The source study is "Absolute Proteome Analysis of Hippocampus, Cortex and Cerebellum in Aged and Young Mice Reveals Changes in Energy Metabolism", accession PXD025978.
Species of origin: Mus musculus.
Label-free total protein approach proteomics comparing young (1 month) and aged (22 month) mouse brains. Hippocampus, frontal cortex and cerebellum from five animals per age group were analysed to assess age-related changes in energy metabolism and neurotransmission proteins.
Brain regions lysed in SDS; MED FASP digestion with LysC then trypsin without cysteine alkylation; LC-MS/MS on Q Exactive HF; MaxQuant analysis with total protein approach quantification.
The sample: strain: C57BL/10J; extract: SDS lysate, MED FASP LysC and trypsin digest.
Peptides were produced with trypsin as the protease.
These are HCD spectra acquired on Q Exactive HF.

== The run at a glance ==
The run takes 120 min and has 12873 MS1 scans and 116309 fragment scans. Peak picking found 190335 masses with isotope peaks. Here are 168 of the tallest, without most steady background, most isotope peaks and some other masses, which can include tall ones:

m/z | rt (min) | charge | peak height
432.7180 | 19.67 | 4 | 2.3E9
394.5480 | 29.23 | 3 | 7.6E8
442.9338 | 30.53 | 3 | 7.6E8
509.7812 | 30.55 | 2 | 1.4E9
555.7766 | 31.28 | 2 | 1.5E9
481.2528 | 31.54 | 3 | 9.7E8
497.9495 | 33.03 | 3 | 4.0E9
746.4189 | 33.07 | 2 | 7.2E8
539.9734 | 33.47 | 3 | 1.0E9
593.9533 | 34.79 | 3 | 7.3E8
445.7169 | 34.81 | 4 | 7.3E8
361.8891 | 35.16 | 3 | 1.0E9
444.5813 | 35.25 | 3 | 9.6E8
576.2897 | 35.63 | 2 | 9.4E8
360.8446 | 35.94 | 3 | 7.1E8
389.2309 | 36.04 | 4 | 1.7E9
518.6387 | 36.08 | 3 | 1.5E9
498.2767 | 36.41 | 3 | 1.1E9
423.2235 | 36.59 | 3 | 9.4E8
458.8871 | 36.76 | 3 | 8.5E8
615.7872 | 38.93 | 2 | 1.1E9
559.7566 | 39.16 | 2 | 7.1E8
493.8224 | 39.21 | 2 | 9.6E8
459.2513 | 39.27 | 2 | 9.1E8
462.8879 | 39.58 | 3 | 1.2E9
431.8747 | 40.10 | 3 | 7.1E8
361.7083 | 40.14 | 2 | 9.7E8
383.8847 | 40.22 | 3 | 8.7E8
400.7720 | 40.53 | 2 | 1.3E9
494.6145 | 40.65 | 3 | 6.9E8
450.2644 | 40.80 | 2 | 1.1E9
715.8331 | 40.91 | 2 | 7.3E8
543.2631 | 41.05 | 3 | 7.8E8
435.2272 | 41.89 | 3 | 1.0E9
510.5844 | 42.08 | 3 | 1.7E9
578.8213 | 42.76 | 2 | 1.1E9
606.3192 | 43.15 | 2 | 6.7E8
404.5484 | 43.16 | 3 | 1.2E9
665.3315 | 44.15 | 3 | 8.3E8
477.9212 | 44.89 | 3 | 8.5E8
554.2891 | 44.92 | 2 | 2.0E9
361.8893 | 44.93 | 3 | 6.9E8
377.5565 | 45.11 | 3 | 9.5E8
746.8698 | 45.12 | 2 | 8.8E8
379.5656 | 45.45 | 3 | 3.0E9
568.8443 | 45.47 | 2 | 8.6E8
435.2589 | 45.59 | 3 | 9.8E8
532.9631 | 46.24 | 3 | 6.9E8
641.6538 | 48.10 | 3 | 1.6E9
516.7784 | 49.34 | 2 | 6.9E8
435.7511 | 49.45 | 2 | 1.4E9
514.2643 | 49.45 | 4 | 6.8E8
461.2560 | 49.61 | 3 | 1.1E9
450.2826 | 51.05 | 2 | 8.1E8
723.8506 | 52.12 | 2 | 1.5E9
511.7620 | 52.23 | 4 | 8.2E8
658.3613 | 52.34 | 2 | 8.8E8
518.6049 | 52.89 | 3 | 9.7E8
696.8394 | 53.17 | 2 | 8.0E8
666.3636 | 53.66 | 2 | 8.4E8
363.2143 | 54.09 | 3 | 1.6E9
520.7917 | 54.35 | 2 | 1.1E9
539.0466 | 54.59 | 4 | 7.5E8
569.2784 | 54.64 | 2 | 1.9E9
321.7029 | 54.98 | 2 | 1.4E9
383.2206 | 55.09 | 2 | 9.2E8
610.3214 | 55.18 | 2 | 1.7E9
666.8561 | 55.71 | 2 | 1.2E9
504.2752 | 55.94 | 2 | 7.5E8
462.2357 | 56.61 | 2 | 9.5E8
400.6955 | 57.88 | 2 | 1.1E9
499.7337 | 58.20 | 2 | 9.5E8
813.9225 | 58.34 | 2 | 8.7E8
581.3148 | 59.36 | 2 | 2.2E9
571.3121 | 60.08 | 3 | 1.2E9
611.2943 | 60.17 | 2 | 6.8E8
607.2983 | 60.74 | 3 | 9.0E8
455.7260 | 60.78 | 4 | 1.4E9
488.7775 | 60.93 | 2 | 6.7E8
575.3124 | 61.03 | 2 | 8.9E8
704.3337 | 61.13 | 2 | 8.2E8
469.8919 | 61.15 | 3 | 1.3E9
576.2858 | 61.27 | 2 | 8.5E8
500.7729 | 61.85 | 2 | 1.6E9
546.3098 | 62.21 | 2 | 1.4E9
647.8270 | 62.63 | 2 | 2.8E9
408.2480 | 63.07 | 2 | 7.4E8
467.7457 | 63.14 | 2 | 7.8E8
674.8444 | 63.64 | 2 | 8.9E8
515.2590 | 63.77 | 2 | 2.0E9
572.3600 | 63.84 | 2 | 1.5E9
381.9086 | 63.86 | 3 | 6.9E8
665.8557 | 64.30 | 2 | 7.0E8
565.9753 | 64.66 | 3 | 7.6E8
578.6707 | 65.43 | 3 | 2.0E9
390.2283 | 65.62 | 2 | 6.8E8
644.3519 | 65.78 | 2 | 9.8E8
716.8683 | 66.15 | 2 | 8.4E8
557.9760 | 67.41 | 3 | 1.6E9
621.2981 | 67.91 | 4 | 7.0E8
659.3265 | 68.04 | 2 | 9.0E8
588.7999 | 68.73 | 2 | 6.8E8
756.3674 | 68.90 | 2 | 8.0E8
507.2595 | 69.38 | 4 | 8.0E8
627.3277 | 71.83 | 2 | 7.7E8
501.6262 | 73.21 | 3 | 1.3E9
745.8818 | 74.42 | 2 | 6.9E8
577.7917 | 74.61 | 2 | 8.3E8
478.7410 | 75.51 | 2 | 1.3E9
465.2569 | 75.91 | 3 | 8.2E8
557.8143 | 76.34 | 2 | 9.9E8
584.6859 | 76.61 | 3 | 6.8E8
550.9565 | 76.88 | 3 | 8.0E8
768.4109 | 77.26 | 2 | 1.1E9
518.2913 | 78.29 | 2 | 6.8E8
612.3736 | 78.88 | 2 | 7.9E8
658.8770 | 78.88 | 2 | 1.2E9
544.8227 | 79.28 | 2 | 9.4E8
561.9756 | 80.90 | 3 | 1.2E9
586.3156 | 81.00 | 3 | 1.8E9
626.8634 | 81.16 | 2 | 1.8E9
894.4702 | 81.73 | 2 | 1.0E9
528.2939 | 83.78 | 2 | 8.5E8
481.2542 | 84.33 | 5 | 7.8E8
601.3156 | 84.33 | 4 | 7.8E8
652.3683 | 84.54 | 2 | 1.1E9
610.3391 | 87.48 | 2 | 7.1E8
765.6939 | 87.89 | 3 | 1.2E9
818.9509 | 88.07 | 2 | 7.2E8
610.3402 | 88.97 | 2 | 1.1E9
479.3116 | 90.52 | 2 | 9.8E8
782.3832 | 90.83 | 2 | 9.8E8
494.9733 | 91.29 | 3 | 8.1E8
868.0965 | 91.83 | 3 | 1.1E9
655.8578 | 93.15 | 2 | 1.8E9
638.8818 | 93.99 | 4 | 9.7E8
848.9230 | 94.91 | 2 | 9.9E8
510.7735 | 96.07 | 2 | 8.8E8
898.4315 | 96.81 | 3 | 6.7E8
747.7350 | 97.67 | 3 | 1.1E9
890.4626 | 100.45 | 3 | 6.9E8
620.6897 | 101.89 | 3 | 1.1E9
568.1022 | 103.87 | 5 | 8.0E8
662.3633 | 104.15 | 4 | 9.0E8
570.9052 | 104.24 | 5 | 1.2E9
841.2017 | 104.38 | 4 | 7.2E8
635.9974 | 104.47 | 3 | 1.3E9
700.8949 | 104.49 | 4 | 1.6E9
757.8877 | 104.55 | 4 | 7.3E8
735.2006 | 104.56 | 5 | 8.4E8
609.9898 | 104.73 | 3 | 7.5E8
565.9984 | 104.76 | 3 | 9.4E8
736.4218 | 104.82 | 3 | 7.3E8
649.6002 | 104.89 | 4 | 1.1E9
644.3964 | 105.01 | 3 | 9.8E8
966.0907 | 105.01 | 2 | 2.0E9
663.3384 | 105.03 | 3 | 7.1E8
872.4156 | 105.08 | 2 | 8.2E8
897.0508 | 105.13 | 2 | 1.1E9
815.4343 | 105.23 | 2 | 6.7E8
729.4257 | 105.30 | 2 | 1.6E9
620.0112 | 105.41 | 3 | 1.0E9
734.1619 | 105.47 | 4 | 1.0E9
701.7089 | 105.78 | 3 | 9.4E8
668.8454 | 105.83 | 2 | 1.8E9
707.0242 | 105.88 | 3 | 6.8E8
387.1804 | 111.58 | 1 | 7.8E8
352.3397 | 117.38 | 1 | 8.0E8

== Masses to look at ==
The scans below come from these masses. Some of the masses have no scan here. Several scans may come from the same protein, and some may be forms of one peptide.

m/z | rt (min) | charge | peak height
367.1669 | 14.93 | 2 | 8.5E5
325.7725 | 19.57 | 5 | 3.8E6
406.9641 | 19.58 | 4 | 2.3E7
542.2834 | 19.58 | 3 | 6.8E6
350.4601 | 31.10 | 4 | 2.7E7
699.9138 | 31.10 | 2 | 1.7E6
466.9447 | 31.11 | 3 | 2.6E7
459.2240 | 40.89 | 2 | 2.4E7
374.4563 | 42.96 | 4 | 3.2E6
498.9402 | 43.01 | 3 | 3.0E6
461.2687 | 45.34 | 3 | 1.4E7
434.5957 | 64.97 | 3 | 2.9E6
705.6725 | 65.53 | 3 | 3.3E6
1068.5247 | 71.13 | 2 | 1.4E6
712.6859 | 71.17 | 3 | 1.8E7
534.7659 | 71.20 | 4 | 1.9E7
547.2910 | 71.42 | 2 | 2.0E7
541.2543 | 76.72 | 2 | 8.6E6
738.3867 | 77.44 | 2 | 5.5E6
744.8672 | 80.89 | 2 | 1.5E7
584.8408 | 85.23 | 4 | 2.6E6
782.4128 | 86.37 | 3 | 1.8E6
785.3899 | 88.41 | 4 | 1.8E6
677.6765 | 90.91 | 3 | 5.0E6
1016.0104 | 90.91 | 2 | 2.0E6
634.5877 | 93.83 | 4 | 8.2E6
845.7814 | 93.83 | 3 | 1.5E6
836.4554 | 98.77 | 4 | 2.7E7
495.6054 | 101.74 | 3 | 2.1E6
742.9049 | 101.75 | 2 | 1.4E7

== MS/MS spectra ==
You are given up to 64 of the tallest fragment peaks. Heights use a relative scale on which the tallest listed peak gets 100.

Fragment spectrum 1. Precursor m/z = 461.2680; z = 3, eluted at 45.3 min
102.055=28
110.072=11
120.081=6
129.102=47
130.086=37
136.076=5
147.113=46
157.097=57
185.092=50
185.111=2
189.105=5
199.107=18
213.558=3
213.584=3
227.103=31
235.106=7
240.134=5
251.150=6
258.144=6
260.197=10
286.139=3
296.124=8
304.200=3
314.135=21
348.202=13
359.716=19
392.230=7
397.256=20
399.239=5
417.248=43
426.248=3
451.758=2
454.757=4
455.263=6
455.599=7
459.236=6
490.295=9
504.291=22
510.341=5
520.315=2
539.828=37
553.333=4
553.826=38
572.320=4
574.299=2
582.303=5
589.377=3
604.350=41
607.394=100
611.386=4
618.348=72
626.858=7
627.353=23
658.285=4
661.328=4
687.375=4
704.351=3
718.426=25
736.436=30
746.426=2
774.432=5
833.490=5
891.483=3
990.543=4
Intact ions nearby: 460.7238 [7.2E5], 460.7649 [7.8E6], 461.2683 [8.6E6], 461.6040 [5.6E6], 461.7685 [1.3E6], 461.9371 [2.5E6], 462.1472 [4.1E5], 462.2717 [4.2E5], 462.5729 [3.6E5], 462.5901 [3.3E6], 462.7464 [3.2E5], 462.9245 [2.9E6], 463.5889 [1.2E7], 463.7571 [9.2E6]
Labelled peaks: immonium E (102.06), y1-H2O (129.10), y1-NH3 (130.09), y1 (147.11), y2-H2O (258.14), b8 2+ (426.25), b9 2+ (454.76), prec-H2O 3+ (455.26), prec-NH3 3+ (455.60), b10 2+ (504.29), y10-H2O 2+ (520.32), b11 2+ (553.83), b6 (582.30), b12 2+ (618.35), b9-NH3 (891.48), b10-NH3 (990.54)
Potential peptides:
1) (pyro)-QGRSGLIRGVVEK (almost certain, 98%)
Protein: Synaptic vesicle membrane protein VAT-1 homolog-like (Vat1l, Q80TB8)

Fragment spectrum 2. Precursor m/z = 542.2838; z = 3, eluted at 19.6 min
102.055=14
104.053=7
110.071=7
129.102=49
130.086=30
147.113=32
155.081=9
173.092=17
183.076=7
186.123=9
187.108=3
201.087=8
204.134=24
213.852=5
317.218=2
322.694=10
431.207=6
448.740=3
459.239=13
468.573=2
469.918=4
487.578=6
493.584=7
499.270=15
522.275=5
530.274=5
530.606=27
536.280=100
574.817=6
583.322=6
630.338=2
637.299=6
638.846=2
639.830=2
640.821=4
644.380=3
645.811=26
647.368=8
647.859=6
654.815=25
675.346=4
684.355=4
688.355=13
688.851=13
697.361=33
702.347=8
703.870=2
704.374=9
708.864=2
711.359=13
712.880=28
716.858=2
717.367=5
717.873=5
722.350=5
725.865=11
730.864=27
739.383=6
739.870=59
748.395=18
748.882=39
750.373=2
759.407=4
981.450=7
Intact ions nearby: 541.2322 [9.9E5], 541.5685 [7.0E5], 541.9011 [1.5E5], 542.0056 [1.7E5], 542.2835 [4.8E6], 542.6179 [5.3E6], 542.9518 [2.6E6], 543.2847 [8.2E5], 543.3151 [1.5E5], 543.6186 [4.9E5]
Labelled peaks: a1 (102.06), immonium M (104.05), immonium H (110.07), y1-H2O (129.10), y1-NH3 (130.09), y1 (147.11), a2 (173.09), b2-H2O (183.08), y2-H2O (186.12), y2-NH3 (187.11), b2 (201.09), y2 (204.13), y3 (317.22), y6 2+ (322.69), y8 2+ (448.74), y13 3+ (499.27), int. RIHD (522.28), prec-H2O 3+ (536.28), y10-NH3 2+ (574.82), y10 2+ (583.32), y11-NH3 2+ (638.85), y6 (644.38), b11-H2O 2+ (645.81), y11 2+ (647.37), b11 2+ (654.82), b12-H2O 2+ (702.35), y12-H2O 2+ (703.87), y12-NH3 2+ (704.37), b12 2+ (711.36), y12 2+ (712.88), b13-H2O 2+ (730.86), y13-H2O 2+ (739.38), b13 2+ (739.87), y13 2+ (748.40), y7 (759.41), b8 (981.45)
Potential peptides:
1) EAMQRIHDRGNIGK (almost certain, 99%)
Protein: Synaptic vesicle membrane protein VAT-1 homolog-like (Vat1l, Q80TB8)

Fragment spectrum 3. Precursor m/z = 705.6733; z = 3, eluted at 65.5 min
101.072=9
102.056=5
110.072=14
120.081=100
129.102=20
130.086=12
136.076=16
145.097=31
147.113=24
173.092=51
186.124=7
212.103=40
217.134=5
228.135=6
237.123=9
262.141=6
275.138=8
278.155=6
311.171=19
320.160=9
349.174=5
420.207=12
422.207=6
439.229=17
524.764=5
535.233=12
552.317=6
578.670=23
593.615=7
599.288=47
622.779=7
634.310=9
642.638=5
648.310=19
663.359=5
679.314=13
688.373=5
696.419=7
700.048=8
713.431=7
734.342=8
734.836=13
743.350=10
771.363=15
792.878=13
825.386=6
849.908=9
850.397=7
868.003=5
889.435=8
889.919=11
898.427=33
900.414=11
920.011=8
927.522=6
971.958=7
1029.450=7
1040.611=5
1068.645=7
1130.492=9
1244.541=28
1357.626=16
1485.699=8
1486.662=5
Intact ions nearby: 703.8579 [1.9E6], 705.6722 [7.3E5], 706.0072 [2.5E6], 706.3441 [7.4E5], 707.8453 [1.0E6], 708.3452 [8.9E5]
Labelled peaks: immonium Q (101.07), immonium E (102.06), immonium H (110.07), immonium F (120.08), y1-H2O (129.10), y1-NH3 (130.09), a2 (145.10), y1 (147.11), b2 (173.09), int. PN (212.10), int. VQ (228.14), y2 (262.14), int. PNV (311.17), b3 (320.16), y3 (349.17), y4 (420.21), int. PNVQ (439.23), y5 (535.23), int. PNVQI (552.32), y16 3+ (599.29), y11 2+ (622.78), y6 (634.31), y17 3+ (648.31), y12 2+ (679.31), y13-H2O 2+ (734.34), y13-NH3 2+ (734.84), y13 2+ (743.35), y7 (771.36), y14 2+ (792.88), y15 2+ (849.91), y16-H2O 2+ (889.44), y16-NH3 2+ (889.92), y16 2+ (898.43), y8 (900.41), y17 2+ (971.96), y9 (1029.45), y10 (1130.49), y11 (1244.54), y12 (1357.63), y13 (1485.70)
Potential peptides:
1) TAFPNVQINTEEHVDASDK (almost certain, 99%)
Protein: Golgi-resident adenosine 3',5'-bisphosphate 3'-phosphatase (Bpnt2, Q80V26)

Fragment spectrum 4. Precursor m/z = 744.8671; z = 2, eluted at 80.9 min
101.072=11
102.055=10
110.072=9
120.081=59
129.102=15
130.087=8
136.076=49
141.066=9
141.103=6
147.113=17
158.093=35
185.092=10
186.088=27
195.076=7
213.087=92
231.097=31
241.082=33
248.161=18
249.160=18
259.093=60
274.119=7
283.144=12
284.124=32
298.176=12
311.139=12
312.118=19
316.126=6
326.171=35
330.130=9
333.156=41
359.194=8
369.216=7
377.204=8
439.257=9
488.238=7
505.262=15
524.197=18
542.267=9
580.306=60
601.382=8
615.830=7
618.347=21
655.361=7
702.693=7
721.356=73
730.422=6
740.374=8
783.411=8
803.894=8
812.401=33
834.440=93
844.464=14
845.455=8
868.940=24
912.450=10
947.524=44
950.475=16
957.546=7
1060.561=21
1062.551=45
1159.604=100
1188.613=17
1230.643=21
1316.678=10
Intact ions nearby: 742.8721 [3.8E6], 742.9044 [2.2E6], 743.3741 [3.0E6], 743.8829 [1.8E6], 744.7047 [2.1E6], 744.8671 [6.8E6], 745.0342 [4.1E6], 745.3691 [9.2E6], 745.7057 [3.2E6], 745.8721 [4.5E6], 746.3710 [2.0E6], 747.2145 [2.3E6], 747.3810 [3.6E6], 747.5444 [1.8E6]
Labelled peaks: immonium Q (101.07), a1 (102.06), y1-H2O (129.10), y1-NH3 (130.09), y1 (147.11), int. PD-CO (185.09), int. PD (213.09), a2 (231.10), b2-H2O (241.08), y2 (248.16), b2 (259.09), int. APD (284.12), b3-H2O (312.12), int. PDI (326.17), b3 (330.13), y3-H2O (359.19), y3 (377.20), int. PDIL (439.26), y4-NH3 (488.24), y4 (505.26), b5-H2O (524.20), int. PDILC (542.27), y10 2+ (580.31), y11 2+ (615.83), y5 (618.35), y6 (721.36), y7 (834.44), y8 (947.52), y9 (1062.55), y10 (1159.60), y11 (1230.64)
Potential peptides:
1) EEAPDILCLQETK (almost certain, 99%)
Protein: DNA repair nuclease/redox regulator APEX1 (Apex1, P28352)

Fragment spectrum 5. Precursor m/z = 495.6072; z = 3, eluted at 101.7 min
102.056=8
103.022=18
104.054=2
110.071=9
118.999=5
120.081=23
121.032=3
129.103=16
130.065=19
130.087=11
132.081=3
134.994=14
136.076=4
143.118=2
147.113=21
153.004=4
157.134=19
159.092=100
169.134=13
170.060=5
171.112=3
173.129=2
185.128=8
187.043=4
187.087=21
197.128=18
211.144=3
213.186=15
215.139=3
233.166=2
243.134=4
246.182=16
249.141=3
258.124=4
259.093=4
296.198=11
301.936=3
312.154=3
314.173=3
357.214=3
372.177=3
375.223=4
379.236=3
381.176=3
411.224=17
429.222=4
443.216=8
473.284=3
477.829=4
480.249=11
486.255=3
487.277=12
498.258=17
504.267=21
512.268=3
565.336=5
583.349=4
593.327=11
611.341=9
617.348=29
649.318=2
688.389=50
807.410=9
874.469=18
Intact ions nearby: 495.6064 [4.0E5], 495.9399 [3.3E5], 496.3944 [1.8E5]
Labelled peaks: immonium E (102.06), y1-H2O (129.10), y1-NH3 (130.09), y1 (147.11), int. AL-CO (157.13), immonium W (159.09), a2 (169.13), int. AL (185.13), b2 (197.13), int. LE-CO (215.14), int. LE (243.13), y2 (246.18), int. WA (258.12), int. EE (259.09), b3 (296.20), int. VVD (314.17), y3-H2O (357.21), int. LEE (372.18), y3 (375.22), b4 (411.22), y7-NH3 2+ (429.22), int. ALEE (443.22), b5-H2O (480.25), y4-H2O (486.26), b5 (498.26), y4 (504.27), a6 (583.35), b6-H2O (593.33), b6 (611.34), y5 (617.35), y6 (688.39), y7 (874.47)
Potential peptides:
1) PVVDSLWALEEVK (almost certain, 99%)
Protein: Synaptic vesicle membrane protein VAT-1 homolog-like (Vat1l, Q80TB8)

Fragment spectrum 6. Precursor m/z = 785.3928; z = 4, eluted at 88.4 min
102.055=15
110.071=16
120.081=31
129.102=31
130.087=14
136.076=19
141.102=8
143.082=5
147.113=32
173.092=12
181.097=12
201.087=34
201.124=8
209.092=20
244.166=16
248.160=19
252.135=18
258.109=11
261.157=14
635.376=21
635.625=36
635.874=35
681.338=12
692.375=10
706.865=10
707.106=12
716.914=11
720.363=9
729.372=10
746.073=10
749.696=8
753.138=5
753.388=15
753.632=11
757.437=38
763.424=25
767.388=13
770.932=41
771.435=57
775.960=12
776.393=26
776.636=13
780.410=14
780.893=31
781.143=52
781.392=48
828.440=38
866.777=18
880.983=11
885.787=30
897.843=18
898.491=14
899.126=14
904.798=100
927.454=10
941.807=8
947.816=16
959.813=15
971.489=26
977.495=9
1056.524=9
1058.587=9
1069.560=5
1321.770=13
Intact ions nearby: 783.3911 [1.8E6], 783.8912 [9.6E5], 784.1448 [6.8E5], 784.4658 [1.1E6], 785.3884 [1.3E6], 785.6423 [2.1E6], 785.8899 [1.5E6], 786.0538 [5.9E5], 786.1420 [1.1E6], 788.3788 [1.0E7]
Labelled peaks: a1 (102.06), immonium H (110.07), immonium F (120.08), y1-H2O (129.10), y1-NH3 (130.09), y1 (147.11), int. AE-CO (173.09), int. AE (201.09), b2-H2O (209.09), int. QE (258.11), y2 (261.16), y7 (692.38), y14 2+ (716.91), y8 (763.42), y22 3+ (780.41), prec-H2O 4+ (780.89), prec-NH3 4+ (781.14), prec-NH3 4+ 13C (781.39), y24 3+ (828.44), y25 3+ (866.78), y17 2+ (880.98), y26 3+ (885.79), y27 3+ (904.80), y28 3+ (947.82), y29 3+ (971.49)
Potential peptides:
1) EPAEGGDGSHRLGDAQEMRAVVLAGFGGLNK (highly likely, 90%)
Protein: Synaptic vesicle membrane protein VAT-1 homolog-like (Vat1l, Q80TB8)

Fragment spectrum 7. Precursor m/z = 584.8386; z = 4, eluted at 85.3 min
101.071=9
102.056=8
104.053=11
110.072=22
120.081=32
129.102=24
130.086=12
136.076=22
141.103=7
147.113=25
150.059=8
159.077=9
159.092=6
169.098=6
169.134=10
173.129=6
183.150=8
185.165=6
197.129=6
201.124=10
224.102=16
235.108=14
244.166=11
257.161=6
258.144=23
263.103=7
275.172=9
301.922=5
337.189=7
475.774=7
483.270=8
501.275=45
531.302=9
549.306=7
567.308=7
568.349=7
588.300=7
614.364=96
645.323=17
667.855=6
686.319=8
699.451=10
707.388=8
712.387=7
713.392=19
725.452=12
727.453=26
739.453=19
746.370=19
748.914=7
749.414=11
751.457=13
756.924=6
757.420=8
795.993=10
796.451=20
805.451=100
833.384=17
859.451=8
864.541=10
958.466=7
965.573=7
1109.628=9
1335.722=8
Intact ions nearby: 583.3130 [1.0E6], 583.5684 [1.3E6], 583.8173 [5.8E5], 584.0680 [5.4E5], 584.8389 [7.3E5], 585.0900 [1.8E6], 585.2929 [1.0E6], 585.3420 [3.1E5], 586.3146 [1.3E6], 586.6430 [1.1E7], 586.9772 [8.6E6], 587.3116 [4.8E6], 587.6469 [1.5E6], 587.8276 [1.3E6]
Labelled peaks: immonium Q (101.07), immonium E (102.06), y1-H2O (129.10), y1-NH3 (130.09), y1 (147.11), int. TG (159.08), int. PV-CO (169.13), int. VT-CO (173.13), int. PV (197.13), int. VT (201.12), y2-H2O (257.16), y2-NH3 (258.14), y2 (275.17), b5-H2O (483.27), b5 (501.28), y5 (588.30), b6 (614.36), y6 (645.32), a7 (699.45), y13 2+ (707.39), b7 (727.45), b14 2+ (739.45), y7 (746.37), y14 2+ (756.92), y14 2+ 13C (757.42), b15 2+ (795.99), y15-H2O 2+ (796.45), y15 2+ (805.45), y8 (859.45)
Potential peptides:
1) RGVTSILPVLREGVLTGSPEQK (almost certain, 99%)
Protein: Stalled ribosome sensor GCN1 (Gcn1, E9PVA8)

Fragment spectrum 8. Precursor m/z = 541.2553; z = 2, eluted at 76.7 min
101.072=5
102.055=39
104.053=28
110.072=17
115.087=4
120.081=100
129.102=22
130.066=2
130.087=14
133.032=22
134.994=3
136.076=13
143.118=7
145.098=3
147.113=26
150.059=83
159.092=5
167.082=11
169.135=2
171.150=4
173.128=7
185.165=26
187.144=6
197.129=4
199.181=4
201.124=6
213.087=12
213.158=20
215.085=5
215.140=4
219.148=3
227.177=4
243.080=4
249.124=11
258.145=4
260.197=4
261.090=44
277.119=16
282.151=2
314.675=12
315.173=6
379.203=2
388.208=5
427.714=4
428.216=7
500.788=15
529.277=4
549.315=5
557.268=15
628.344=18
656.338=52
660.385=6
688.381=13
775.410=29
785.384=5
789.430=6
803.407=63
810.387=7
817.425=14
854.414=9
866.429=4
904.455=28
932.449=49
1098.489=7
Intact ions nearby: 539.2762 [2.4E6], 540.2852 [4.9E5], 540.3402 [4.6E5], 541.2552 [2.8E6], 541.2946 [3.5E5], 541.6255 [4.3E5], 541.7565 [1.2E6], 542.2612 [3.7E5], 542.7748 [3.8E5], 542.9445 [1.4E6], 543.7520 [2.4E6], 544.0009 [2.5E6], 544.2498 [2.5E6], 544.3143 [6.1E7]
Labelled peaks: -
Potential peptides: unknown

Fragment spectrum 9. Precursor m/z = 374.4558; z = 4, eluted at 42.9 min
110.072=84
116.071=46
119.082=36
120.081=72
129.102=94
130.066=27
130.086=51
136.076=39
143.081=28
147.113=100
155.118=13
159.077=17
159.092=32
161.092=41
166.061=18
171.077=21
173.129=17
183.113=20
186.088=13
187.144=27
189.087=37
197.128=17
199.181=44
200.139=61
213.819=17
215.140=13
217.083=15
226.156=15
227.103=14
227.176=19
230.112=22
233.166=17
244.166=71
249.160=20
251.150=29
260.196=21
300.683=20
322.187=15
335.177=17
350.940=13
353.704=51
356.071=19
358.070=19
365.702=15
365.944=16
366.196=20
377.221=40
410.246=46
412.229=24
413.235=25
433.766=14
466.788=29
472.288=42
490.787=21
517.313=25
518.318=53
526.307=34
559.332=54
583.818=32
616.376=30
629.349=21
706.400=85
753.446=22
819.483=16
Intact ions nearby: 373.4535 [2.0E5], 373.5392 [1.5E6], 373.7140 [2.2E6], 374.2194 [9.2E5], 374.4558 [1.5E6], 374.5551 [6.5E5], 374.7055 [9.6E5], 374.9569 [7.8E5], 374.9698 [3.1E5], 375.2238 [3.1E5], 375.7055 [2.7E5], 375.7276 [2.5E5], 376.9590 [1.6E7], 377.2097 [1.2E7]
Labelled peaks: immonium H (110.07), y1-H2O (129.10), y1-NH3 (130.09), y1 (147.11), a2 (200.14), y6 2+ (377.22), y7 2+ (433.77), y8 2+ (490.79), y9 2+ (526.31), y10 2+ (583.82), y5 (616.38), y6 (753.45)
Potential peptides:
1) NLTDANIHELARK (almost certain, 99%)
Protein: Vacuolar protein sorting-associated protein 4A (Vps4a, Q8VEJ9)

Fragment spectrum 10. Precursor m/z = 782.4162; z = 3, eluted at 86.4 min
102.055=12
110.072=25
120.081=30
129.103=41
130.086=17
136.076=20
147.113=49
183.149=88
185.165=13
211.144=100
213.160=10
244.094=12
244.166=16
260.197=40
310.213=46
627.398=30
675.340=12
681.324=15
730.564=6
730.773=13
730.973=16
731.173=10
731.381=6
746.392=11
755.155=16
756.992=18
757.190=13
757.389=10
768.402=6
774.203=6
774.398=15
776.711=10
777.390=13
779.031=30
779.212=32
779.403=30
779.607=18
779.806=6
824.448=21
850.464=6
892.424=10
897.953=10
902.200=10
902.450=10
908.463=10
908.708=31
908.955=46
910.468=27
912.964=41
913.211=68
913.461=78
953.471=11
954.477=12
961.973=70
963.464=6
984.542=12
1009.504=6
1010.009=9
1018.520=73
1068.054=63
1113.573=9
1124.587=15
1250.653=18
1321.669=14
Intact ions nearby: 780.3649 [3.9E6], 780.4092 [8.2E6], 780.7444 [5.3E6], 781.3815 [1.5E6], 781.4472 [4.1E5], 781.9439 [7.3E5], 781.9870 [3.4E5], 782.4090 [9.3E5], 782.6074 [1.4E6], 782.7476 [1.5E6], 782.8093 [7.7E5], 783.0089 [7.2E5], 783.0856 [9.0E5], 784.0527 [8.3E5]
Labelled peaks: immonium E (102.06), immonium H (110.07), y1-H2O (129.10), y1-NH3 (130.09), y1 (147.11), a2 (183.15), int. LV-CO (185.17), b2 (211.14), int. LV (213.16), y2 (244.17), b3 (310.21), y5 (627.40), y14 2+ (824.45), b9-NH3 (908.46), y16 2+ (910.47), y17-NH3 2+ (953.47), y17 2+ (961.97), y8 (984.54), y18-H2O 2+ (1009.50), y18-NH3 2+ (1010.01), y18 2+ (1018.52), y19 2+ (1068.05), y9 (1113.57), y20 2+ (1124.59), y10 (1250.65), y11 (1321.67)
Potential peptides:
1) PLVLCGDLNVAHEEIDLRNPK (almost certain, 99%)
Protein: DNA repair nuclease/redox regulator APEX1 (Apex1, P28352)

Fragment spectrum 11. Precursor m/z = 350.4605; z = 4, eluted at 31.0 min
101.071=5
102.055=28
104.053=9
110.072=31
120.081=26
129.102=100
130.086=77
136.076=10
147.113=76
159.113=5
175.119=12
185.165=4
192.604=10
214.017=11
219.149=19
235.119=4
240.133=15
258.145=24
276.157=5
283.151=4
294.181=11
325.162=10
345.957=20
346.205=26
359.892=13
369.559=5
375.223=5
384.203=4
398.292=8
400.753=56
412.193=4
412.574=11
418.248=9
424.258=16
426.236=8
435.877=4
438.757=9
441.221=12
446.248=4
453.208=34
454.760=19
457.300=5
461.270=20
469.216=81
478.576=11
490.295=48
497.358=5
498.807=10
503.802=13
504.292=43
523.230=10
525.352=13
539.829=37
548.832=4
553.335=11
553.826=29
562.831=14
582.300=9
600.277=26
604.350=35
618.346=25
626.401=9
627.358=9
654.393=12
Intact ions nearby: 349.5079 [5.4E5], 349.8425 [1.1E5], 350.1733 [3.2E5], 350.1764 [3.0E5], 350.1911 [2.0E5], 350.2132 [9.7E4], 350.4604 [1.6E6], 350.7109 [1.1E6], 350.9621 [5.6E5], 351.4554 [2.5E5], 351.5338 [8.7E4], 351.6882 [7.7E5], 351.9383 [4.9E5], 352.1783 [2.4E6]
Labelled peaks: a1 (101.07), immonium E (102.06), y1-H2O (129.10), y1-NH3 (130.09), y1 (147.11), y2-H2O (258.15), y2 (276.16), b3-NH3 (325.16), prec-H2O 4+ (345.96), prec-NH3 4+ (346.21), y3 (375.22), y7 2+ (400.75), b4-NH3 (412.19), b12 3+ (418.25), y12 3+ (424.26), b9-NH3 2+ (454.76), y8 2+ (457.30), b5-NH3 (469.22), b10-H2O 2+ (503.80), b10-NH3 2+ (504.29), b11-H2O 2+ (553.34), b11-NH3 2+ (553.83), b6-NH3 (582.30), b12-NH3 2+ (618.35)
Potential peptides:
1) QGRSGLIRGVVEK (almost certain, 99%)
Protein: Synaptic vesicle membrane protein VAT-1 homolog-like (Vat1l, Q80TB8)

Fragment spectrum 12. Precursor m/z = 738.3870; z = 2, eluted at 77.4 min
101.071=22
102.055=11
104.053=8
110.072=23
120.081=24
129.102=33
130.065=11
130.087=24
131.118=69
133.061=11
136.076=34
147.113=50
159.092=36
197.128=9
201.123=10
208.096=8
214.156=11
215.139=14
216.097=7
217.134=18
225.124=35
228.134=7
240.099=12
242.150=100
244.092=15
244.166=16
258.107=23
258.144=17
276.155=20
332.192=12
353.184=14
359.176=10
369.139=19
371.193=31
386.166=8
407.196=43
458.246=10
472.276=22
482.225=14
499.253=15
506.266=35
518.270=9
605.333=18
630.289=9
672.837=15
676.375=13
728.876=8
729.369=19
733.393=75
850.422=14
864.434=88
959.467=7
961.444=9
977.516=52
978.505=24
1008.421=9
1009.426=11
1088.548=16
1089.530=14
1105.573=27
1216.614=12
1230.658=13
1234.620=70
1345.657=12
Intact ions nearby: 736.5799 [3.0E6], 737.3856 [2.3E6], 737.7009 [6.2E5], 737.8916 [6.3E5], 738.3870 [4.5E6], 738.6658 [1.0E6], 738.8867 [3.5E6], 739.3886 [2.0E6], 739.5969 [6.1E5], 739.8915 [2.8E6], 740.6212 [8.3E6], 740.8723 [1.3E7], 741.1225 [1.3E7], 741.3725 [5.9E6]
Labelled peaks: immonium Q (101.07), immonium E (102.06), immonium M (104.05), y1-H2O (129.10), y1-NH3 (130.09), y1 (147.11), a2 (214.16), b2-NH3 (225.12), int. GAV (228.13), int. QE-H2O (240.10), b2 (242.15), int. QE (258.11), y2-H2O (258.14), y2 (276.16), b3-H2O (353.18), int. MGAV (359.18), b3 (371.19), int. QEQ (386.17), y3 (407.20), b4-NH3 (482.23), b4 (499.25), y4 (506.27), y5 (605.33), y12-H2O 2+ (672.84), y6 (676.38), y7 (733.39), y8 (864.43), y9 (977.52), y10-NH3 (1088.55), y10 (1105.57), y11-H2O (1216.61), y11 (1234.62), y12-NH3 (1345.66)
Potential peptides:
1) LQEQLMGAVVMEK (almost certain, 99%)
Protein: Vacuolar protein sorting-associated protein 4A (Vps4a, Q8VEJ9)

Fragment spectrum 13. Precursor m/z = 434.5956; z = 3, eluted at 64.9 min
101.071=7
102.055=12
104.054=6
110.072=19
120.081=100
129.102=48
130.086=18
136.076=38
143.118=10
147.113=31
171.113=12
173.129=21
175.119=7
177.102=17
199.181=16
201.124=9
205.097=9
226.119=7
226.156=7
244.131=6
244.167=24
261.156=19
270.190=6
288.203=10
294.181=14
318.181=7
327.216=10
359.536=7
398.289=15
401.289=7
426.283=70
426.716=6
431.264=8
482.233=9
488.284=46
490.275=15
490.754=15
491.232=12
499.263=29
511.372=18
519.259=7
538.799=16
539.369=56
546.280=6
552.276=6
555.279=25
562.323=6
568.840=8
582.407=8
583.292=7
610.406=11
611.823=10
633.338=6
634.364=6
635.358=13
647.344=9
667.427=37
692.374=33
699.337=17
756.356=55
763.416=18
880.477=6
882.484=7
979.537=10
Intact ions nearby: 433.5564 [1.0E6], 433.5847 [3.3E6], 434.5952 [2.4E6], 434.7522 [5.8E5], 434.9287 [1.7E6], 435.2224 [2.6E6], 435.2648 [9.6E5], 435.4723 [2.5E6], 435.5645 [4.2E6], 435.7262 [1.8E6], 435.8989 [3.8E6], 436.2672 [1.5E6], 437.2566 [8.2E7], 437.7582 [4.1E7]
Compared with scan 6, this peptide measures about 1836.78 Da lighter. Recurring here: scan 6's y1, y2, y7 and y8.
Labelled peaks: immonium F (120.08), y1-H2O (129.10), y1-NH3 (130.09), int. AV-CO (143.12), y1 (147.11), int. AV (171.11), int. GF-CO (177.10), int. GF (205.10), y2-NH3 (244.13), y2 (261.16), b5 2+ (270.19), y6 2+ (318.18), b3 (327.22), a4 (398.29), b4 (426.28), y4 (431.26), y5 (488.28), a5 (511.37), b5 (539.37), a6 (582.41), b6 (610.41), y6 (635.36), b7 (667.43), y7 (692.37), y8 (763.42)
Potential peptides:
1) RAVVLAGFGGLNK (almost certain, 99%)
Protein: Synaptic vesicle membrane protein VAT-1 homolog-like (Vat1l, Q80TB8)

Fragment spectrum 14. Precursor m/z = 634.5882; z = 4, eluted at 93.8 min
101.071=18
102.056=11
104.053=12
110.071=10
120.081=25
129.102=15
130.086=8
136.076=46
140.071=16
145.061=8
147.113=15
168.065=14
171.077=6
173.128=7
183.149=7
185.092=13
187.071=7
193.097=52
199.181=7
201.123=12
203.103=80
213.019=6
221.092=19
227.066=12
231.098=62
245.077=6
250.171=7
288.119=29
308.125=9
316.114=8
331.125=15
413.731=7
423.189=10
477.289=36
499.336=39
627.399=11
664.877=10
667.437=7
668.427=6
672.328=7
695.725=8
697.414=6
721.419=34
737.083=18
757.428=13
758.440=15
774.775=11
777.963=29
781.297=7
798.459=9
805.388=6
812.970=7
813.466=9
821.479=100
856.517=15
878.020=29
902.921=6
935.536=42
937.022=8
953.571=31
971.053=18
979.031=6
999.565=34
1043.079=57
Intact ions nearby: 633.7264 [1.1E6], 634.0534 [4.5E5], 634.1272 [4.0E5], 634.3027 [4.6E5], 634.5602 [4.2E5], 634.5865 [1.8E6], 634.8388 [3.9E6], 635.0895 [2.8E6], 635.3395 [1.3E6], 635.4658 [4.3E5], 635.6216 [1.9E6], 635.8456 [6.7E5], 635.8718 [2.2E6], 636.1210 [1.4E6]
Labelled peaks: immonium Q (101.07), immonium E (102.06), immonium M (104.05), y1-H2O (129.10), y1-NH3 (130.09), immonium Y (136.08), int. SG (145.06), y1 (147.11), int. IS-CO (173.13), int. EG (187.07), int. GY-CO (193.10), int. IS (201.12), a2 (203.10), int. GY (221.09), b2 (231.10), y4 2+ (250.17), b3 (288.12), int. GYS (308.13), int. SGAD (331.13), y4 (499.34), y5 (627.40), y11 2+ (664.88), y19 3+ (695.73), y12 2+ (721.42), y6 (758.44), y13 2+ (777.96), b8 (781.30), y14-NH3 2+ (812.97), y14-NH3 2+ 13C (813.47), y14 2+ (821.48), y15 2+ (878.02), y16 2+ (935.54), y17 2+ (971.05), y18 2+ (999.57), y19 2+ (1043.08)
Potential peptides:
1) TEGYSGADISIIVRDSLMQPVRK (almost certain, 99%)
Protein: Vacuolar protein sorting-associated protein 4A (Vps4a, Q8VEJ9)

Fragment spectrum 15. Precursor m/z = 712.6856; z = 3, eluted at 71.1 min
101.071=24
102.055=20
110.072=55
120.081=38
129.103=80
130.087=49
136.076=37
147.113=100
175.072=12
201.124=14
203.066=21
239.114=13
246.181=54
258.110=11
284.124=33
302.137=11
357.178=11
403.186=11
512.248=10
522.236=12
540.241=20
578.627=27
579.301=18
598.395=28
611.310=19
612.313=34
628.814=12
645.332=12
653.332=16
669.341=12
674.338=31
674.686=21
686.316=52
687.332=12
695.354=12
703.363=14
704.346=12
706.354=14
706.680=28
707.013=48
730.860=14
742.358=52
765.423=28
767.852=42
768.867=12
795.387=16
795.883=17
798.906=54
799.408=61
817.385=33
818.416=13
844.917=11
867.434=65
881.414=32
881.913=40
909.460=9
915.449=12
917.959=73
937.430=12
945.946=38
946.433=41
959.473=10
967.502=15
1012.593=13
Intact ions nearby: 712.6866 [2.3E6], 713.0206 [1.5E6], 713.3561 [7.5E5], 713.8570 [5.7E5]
Labelled peaks: immonium Q (101.07), immonium E (102.06), immonium H (110.07), immonium F (120.08), y1-H2O (129.10), y1-NH3 (130.09), immonium Y (136.08), y1 (147.11), a2 (175.07), int. VT (201.12), b2 (203.07), int. TH (239.11), y2 (246.18), int. QE (258.11), b3-H2O (284.12), b3 (302.14), int. VQE (357.18), b4 (403.19), a5 (512.25), b5-H2O (522.24), b5 (540.24), y10 2+ (611.31), y15 3+ (612.31), b11 2+ (628.81), y16 3+ (645.33), b6 (653.33), y17 3+ (674.34), b12 2+ (686.32), prec-H2O 3+ (706.68), prec-NH3 3+ (707.01), y12 2+ (742.36), y6 (765.42), b13 2+ (767.85), y13 2+ (798.91), y13 2+ 13C (799.41), b14 2+ (817.39), y14 2+ (867.43), b15 2+ (881.41), b15 2+ 13C (881.91), y15-NH3 2+ (909.46), y15 2+ (917.96), b16-NH3 2+ (937.43), b16 2+ (945.95), y16 2+ (967.50)
Potential peptides:
1) DSVTHLFDRNADYVQEVK (almost certain, 99%)
Protein: Synaptic vesicle membrane protein VAT-1 homolog-like (Vat1l, Q80TB8)

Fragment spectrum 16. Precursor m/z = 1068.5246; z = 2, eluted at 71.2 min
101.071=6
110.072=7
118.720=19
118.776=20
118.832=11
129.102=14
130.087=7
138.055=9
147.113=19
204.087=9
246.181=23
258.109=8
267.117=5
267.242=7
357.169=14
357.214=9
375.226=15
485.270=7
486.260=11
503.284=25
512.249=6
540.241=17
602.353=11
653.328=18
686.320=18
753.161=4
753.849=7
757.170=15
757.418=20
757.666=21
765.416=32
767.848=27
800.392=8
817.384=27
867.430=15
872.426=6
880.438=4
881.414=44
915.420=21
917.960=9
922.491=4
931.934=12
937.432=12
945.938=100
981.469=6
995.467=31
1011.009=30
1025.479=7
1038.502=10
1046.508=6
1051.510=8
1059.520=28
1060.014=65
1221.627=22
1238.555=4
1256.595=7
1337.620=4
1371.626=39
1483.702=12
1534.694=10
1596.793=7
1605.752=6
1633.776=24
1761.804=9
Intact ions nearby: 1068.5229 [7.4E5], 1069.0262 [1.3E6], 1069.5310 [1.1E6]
The same neutral mass as scan 15, at another charge and at about the same time. Recurring here: scan 15's b14 2+, b15 2+, b16 2+, y1, y2, y6, y14 2+ and y15 2+.
Labelled peaks: immonium Q (101.07), immonium H (110.07), y1-H2O (129.10), y1-NH3 (130.09), y1 (147.11), y2 (246.18), int. QE (258.11), y3-H2O (357.21), y3 (375.23), y4-H2O (485.27), y4-NH3 (486.26), y4 (503.28), a5 (512.25), b5 (540.24), y5 (602.35), b6 (653.33), b12 2+ (686.32), y6 (765.42), b13 2+ (767.85), b7 (800.39), b14 2+ (817.38), y14 2+ (867.43), y7 (880.44), b15 2+ (881.41), b8 (915.42), y15 2+ (917.96), b16-NH3 2+ (937.43), b16 2+ (945.94), b17 2+ (995.47), y17 2+ (1011.01), prec-H2O 2+ (1059.52), prec-NH3 2+ (1060.01), y10 (1221.63), b11 (1256.60), b12 (1371.63), y12 (1483.70), b13 (1534.69), y13 (1596.79), b14 (1633.78), b15 (1761.80)
Potential peptides:
1) DSVTHLFDRNADYVQEVK (almost certain, 99%)
Protein: Synaptic vesicle membrane protein VAT-1 homolog-like (Vat1l, Q80TB8)

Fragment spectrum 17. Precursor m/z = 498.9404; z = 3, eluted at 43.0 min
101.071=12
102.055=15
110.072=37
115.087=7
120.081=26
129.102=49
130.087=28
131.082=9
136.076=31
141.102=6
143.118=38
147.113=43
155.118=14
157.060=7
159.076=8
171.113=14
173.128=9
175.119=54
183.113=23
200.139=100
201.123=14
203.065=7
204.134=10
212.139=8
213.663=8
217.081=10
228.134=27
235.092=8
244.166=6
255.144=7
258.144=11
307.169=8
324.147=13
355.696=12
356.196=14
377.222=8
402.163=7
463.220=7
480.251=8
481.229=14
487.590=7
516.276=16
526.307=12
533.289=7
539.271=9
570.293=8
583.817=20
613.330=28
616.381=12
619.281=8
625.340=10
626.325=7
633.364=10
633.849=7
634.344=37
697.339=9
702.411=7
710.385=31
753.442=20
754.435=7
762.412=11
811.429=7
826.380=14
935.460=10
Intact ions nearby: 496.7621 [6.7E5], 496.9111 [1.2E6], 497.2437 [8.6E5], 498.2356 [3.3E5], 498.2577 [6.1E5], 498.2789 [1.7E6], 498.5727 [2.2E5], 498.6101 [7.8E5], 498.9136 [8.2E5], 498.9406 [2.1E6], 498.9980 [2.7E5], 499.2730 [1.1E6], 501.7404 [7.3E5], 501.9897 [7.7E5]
Same neutral mass as scan 9, at another charge and at about the same time. The peaks in common include that scan's y1, y5, y6, y6 2+, y9 2+ and y10 2+.
Labelled peaks: immonium E (102.06), immonium H (110.07), y1-H2O (129.10), y1-NH3 (130.09), y1 (147.11), a2 (200.14), b2 (228.13), y6 2+ (377.22), int. TDAN (402.16), y9 2+ (526.31), y10 2+ (583.82), y5 (616.38), y11-H2O 2+ (625.34), y11 2+ (634.34), y6 (753.44)
Potential peptides:
1) NLTDANIHELARK (almost certain, 99%)
Protein: Vacuolar protein sorting-associated protein 4A (Vps4a, Q8VEJ9)

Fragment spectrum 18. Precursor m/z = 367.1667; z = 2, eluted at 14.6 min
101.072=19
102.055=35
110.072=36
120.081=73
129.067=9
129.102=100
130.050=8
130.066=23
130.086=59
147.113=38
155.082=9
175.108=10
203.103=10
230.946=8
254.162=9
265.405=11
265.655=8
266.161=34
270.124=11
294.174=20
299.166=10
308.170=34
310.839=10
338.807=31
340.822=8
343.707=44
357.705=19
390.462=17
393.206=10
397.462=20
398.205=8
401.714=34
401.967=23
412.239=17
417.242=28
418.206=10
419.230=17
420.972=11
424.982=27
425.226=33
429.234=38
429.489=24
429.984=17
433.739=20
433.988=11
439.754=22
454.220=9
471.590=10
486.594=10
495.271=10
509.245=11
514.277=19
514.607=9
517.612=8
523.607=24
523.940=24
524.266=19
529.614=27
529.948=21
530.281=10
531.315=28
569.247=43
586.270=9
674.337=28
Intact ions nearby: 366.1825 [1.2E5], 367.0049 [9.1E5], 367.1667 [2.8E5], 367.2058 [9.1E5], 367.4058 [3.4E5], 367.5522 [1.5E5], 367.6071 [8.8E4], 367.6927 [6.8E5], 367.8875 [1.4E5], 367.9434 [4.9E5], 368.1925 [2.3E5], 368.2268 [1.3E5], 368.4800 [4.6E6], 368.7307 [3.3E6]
Labelled peaks: -
Potential peptides: no reliable match

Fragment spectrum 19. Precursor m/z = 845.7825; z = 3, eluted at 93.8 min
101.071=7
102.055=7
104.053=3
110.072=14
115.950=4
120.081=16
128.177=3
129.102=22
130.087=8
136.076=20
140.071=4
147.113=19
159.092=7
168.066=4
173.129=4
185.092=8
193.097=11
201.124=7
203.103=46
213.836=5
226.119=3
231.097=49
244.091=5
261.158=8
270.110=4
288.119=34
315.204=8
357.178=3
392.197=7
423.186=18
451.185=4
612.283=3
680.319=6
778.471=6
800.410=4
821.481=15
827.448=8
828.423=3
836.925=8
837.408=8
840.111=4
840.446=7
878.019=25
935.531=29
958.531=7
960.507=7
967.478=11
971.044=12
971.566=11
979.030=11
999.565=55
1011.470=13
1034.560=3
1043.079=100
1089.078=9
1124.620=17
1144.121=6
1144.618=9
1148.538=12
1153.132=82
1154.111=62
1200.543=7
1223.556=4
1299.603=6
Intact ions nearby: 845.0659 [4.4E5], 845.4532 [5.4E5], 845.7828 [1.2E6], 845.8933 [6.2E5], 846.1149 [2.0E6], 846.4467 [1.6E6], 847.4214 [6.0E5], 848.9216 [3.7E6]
The same neutral mass as scan 14, at another charge and at about the same time. Shared peaks include that scan's b3, y1, y14 2+, y15 2+, y16 2+, y17 2+, y18 2+ and y19 2+.
Labelled peaks: immonium Q (101.07), immonium E (102.06), immonium M (104.05), y1-H2O (129.10), y1-NH3 (130.09), immonium Y (136.08), y1 (147.11), int. IS-CO (173.13), int. IS (201.12), a2 (203.10), int. QP (226.12), b2 (231.10), int. GAD (244.09), b3-H2O (270.11), b3 (288.12), int. GADI (357.18), a4 (423.19), b4 (451.19), y14 2+ (821.48), prec-NH3 3+ (840.11), prec-NH3 3+ 13C (840.45), y15 2+ (878.02), y16 2+ (935.53), y17 2+ (971.04), y18 2+ (999.57), y19-NH3 2+ (1034.56), y19 2+ (1043.08), y20 2+ (1124.62), y21-H2O 2+ (1144.12), y21-NH3 2+ (1144.62), y21 2+ (1153.13)
Potential peptides:
1) TEGYSGADISIIVRDSLMQPVRK (highly likely, 90%)
Protein: Vacuolar protein sorting-associated protein 4A (Vps4a, Q8VEJ9)

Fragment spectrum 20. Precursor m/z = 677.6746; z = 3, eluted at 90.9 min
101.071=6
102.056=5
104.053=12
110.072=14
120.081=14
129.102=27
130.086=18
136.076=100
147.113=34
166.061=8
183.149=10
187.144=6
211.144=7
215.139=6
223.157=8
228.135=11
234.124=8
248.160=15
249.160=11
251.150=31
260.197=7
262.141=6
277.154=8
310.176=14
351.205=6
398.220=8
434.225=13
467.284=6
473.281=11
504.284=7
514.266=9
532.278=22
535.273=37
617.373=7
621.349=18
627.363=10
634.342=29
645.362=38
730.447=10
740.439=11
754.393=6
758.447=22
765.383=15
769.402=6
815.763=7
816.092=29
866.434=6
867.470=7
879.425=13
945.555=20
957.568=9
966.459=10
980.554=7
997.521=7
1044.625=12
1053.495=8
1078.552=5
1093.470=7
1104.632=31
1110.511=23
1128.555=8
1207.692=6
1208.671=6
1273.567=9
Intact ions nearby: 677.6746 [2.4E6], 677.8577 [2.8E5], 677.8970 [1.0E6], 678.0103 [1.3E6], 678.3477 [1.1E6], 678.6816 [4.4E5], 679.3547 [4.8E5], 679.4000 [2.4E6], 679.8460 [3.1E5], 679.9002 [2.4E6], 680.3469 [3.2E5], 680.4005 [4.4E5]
Labelled peaks: immonium E (102.06), immonium M (104.05), y1-H2O (129.10), y1-NH3 (130.09), immonium Y (136.08), y1 (147.11), a2 (183.15), b2 (211.14), y2 (248.16), int. YI-CO (249.16), int. YI (277.15), b4-H2O (351.21), y4 (434.23), a5 (504.28), b5-H2O (514.27), b5 (532.28), y5 (535.27), y6 (634.34), b6 (645.36), a7 (730.45), b7-H2O (740.44), b7 (758.45), y7 (765.38), y8 (879.43), y9 (966.46), y10 (1053.50), y11 (1110.51), y12 (1273.57)
Potential peptides:
1) PLGTYILYGSSNMVTGETK (almost certain, 99%)
Protein: Synaptic vesicle membrane protein VAT-1 homolog-like (Vat1l, Q80TB8)

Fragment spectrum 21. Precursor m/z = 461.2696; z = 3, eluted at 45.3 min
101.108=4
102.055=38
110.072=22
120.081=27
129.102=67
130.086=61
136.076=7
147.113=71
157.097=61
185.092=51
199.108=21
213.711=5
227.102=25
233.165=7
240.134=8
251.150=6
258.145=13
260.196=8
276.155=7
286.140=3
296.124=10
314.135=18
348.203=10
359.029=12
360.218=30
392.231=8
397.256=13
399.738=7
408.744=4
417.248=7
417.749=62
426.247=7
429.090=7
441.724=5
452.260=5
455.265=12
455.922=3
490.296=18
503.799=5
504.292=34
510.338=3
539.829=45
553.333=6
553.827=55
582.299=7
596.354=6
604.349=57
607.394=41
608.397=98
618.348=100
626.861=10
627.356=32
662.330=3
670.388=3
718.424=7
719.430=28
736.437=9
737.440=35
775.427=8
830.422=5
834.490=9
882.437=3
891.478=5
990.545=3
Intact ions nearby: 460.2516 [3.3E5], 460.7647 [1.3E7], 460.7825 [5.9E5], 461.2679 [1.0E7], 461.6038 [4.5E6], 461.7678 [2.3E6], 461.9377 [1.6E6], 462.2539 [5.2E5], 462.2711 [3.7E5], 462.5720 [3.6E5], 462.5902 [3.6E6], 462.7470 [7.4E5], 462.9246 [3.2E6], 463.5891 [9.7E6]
Same precursor as scan 1 and at about the same time. Recurring here: scan 1's b6, b8 2+, b10 2+, b11 2+, b12 2+ and y1.
Labelled peaks: immonium K (101.11), immonium E (102.06), y1-H2O (129.10), y1-NH3 (130.09), y1 (147.11), y2-H2O (258.15), y2 (276.16), b8 2+ (426.25), prec-H2O 3+ (455.27), b10 2+ (504.29), b11 2+ (553.83), b6 (582.30), b12 2+ (618.35), y6-NH3 (670.39), b9-NH3 (891.48), b10-NH3 (990.55)
Potential peptides:
1) (pyro)-QGRSGLIRGVVEK (highly likely, 90%)
Protein: Synaptic vesicle membrane protein VAT-1 homolog-like (Vat1l, Q80TB8)

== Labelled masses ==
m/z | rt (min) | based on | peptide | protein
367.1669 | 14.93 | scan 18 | not assigned | -
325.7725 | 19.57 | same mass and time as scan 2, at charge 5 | EAMQRIHDRGNIGK | Vat1l
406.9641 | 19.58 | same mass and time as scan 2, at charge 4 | EAMQRIHDRGNIGK | Vat1l
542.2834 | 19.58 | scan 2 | EAMQRIHDRGNIGK | Vat1l
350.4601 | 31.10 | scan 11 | QGRSGLIRGVVEK | Vat1l
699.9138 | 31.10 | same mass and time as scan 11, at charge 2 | QGRSGLIRGVVEK | Vat1l
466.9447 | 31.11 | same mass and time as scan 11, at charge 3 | QGRSGLIRGVVEK | Vat1l
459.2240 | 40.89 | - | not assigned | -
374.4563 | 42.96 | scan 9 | NLTDANIHELARK | Vps4a
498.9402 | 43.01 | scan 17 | NLTDANIHELARK | Vps4a
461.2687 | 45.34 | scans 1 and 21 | (pyro)-QGRSGLIRGVVEK | Vat1l
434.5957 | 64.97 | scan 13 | RAVVLAGFGGLNK | Vat1l
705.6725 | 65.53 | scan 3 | TAFPNVQINTEEHVDASDK | Bpnt2
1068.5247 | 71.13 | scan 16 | DSVTHLFDRNADYVQEVK | Vat1l
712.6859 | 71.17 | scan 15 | DSVTHLFDRNADYVQEVK | Vat1l
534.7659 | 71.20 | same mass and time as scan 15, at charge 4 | DSVTHLFDRNADYVQEVK | Vat1l
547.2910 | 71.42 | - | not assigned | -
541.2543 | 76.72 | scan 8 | not assigned | -
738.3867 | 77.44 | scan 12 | LQEQLMGAVVMEK | Vps4a
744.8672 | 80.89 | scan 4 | EEAPDILCLQETK | Apex1
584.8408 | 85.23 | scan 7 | RGVTSILPVLREGVLTGSPEQK | Gcn1
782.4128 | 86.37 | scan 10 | PLVLCGDLNVAHEEIDLRNPK | Apex1
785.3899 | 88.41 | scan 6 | EPAEGGDGSHRLGDAQEMRAVVLAGFGGLNK | Vat1l
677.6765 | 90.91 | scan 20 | PLGTYILYGSSNMVTGETK | Vat1l
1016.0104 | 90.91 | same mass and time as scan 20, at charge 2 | PLGTYILYGSSNMVTGETK | Vat1l
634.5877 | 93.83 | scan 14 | TEGYSGADISIIVRDSLMQPVRK | Vps4a
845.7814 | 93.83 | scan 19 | TEGYSGADISIIVRDSLMQPVRK | Vps4a
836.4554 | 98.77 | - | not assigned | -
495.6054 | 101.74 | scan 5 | PVVDSLWALEEVK | Vat1l
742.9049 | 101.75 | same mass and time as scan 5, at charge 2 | PVVDSLWALEEVK | Vat1l

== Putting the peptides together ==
- Scans 1, 2, 5, 6, 11, 13, 15, 16, 20 and 21: 7 peptides of Synaptic vesicle membrane protein VAT-1 homolog-like (Vat1l, Q80TB8). These scans cover residues 23-53, 221-238, 266-284, 323-335 and 347-373 of its 417 residues.
- Scans 4 and 10: 2 peptides of DNA repair nuclease/redox regulator APEX1 (Apex1, P28352). These scans cover residues 85-97 and 203-223 of its 317 residues.
- Scans 9, 12, 14, 17 and 19: 3 peptides of Vacuolar protein sorting-associated protein 4A (Vps4a, Q8VEJ9). These scans cover residues 109-121 and 313-348 of its 437 residues.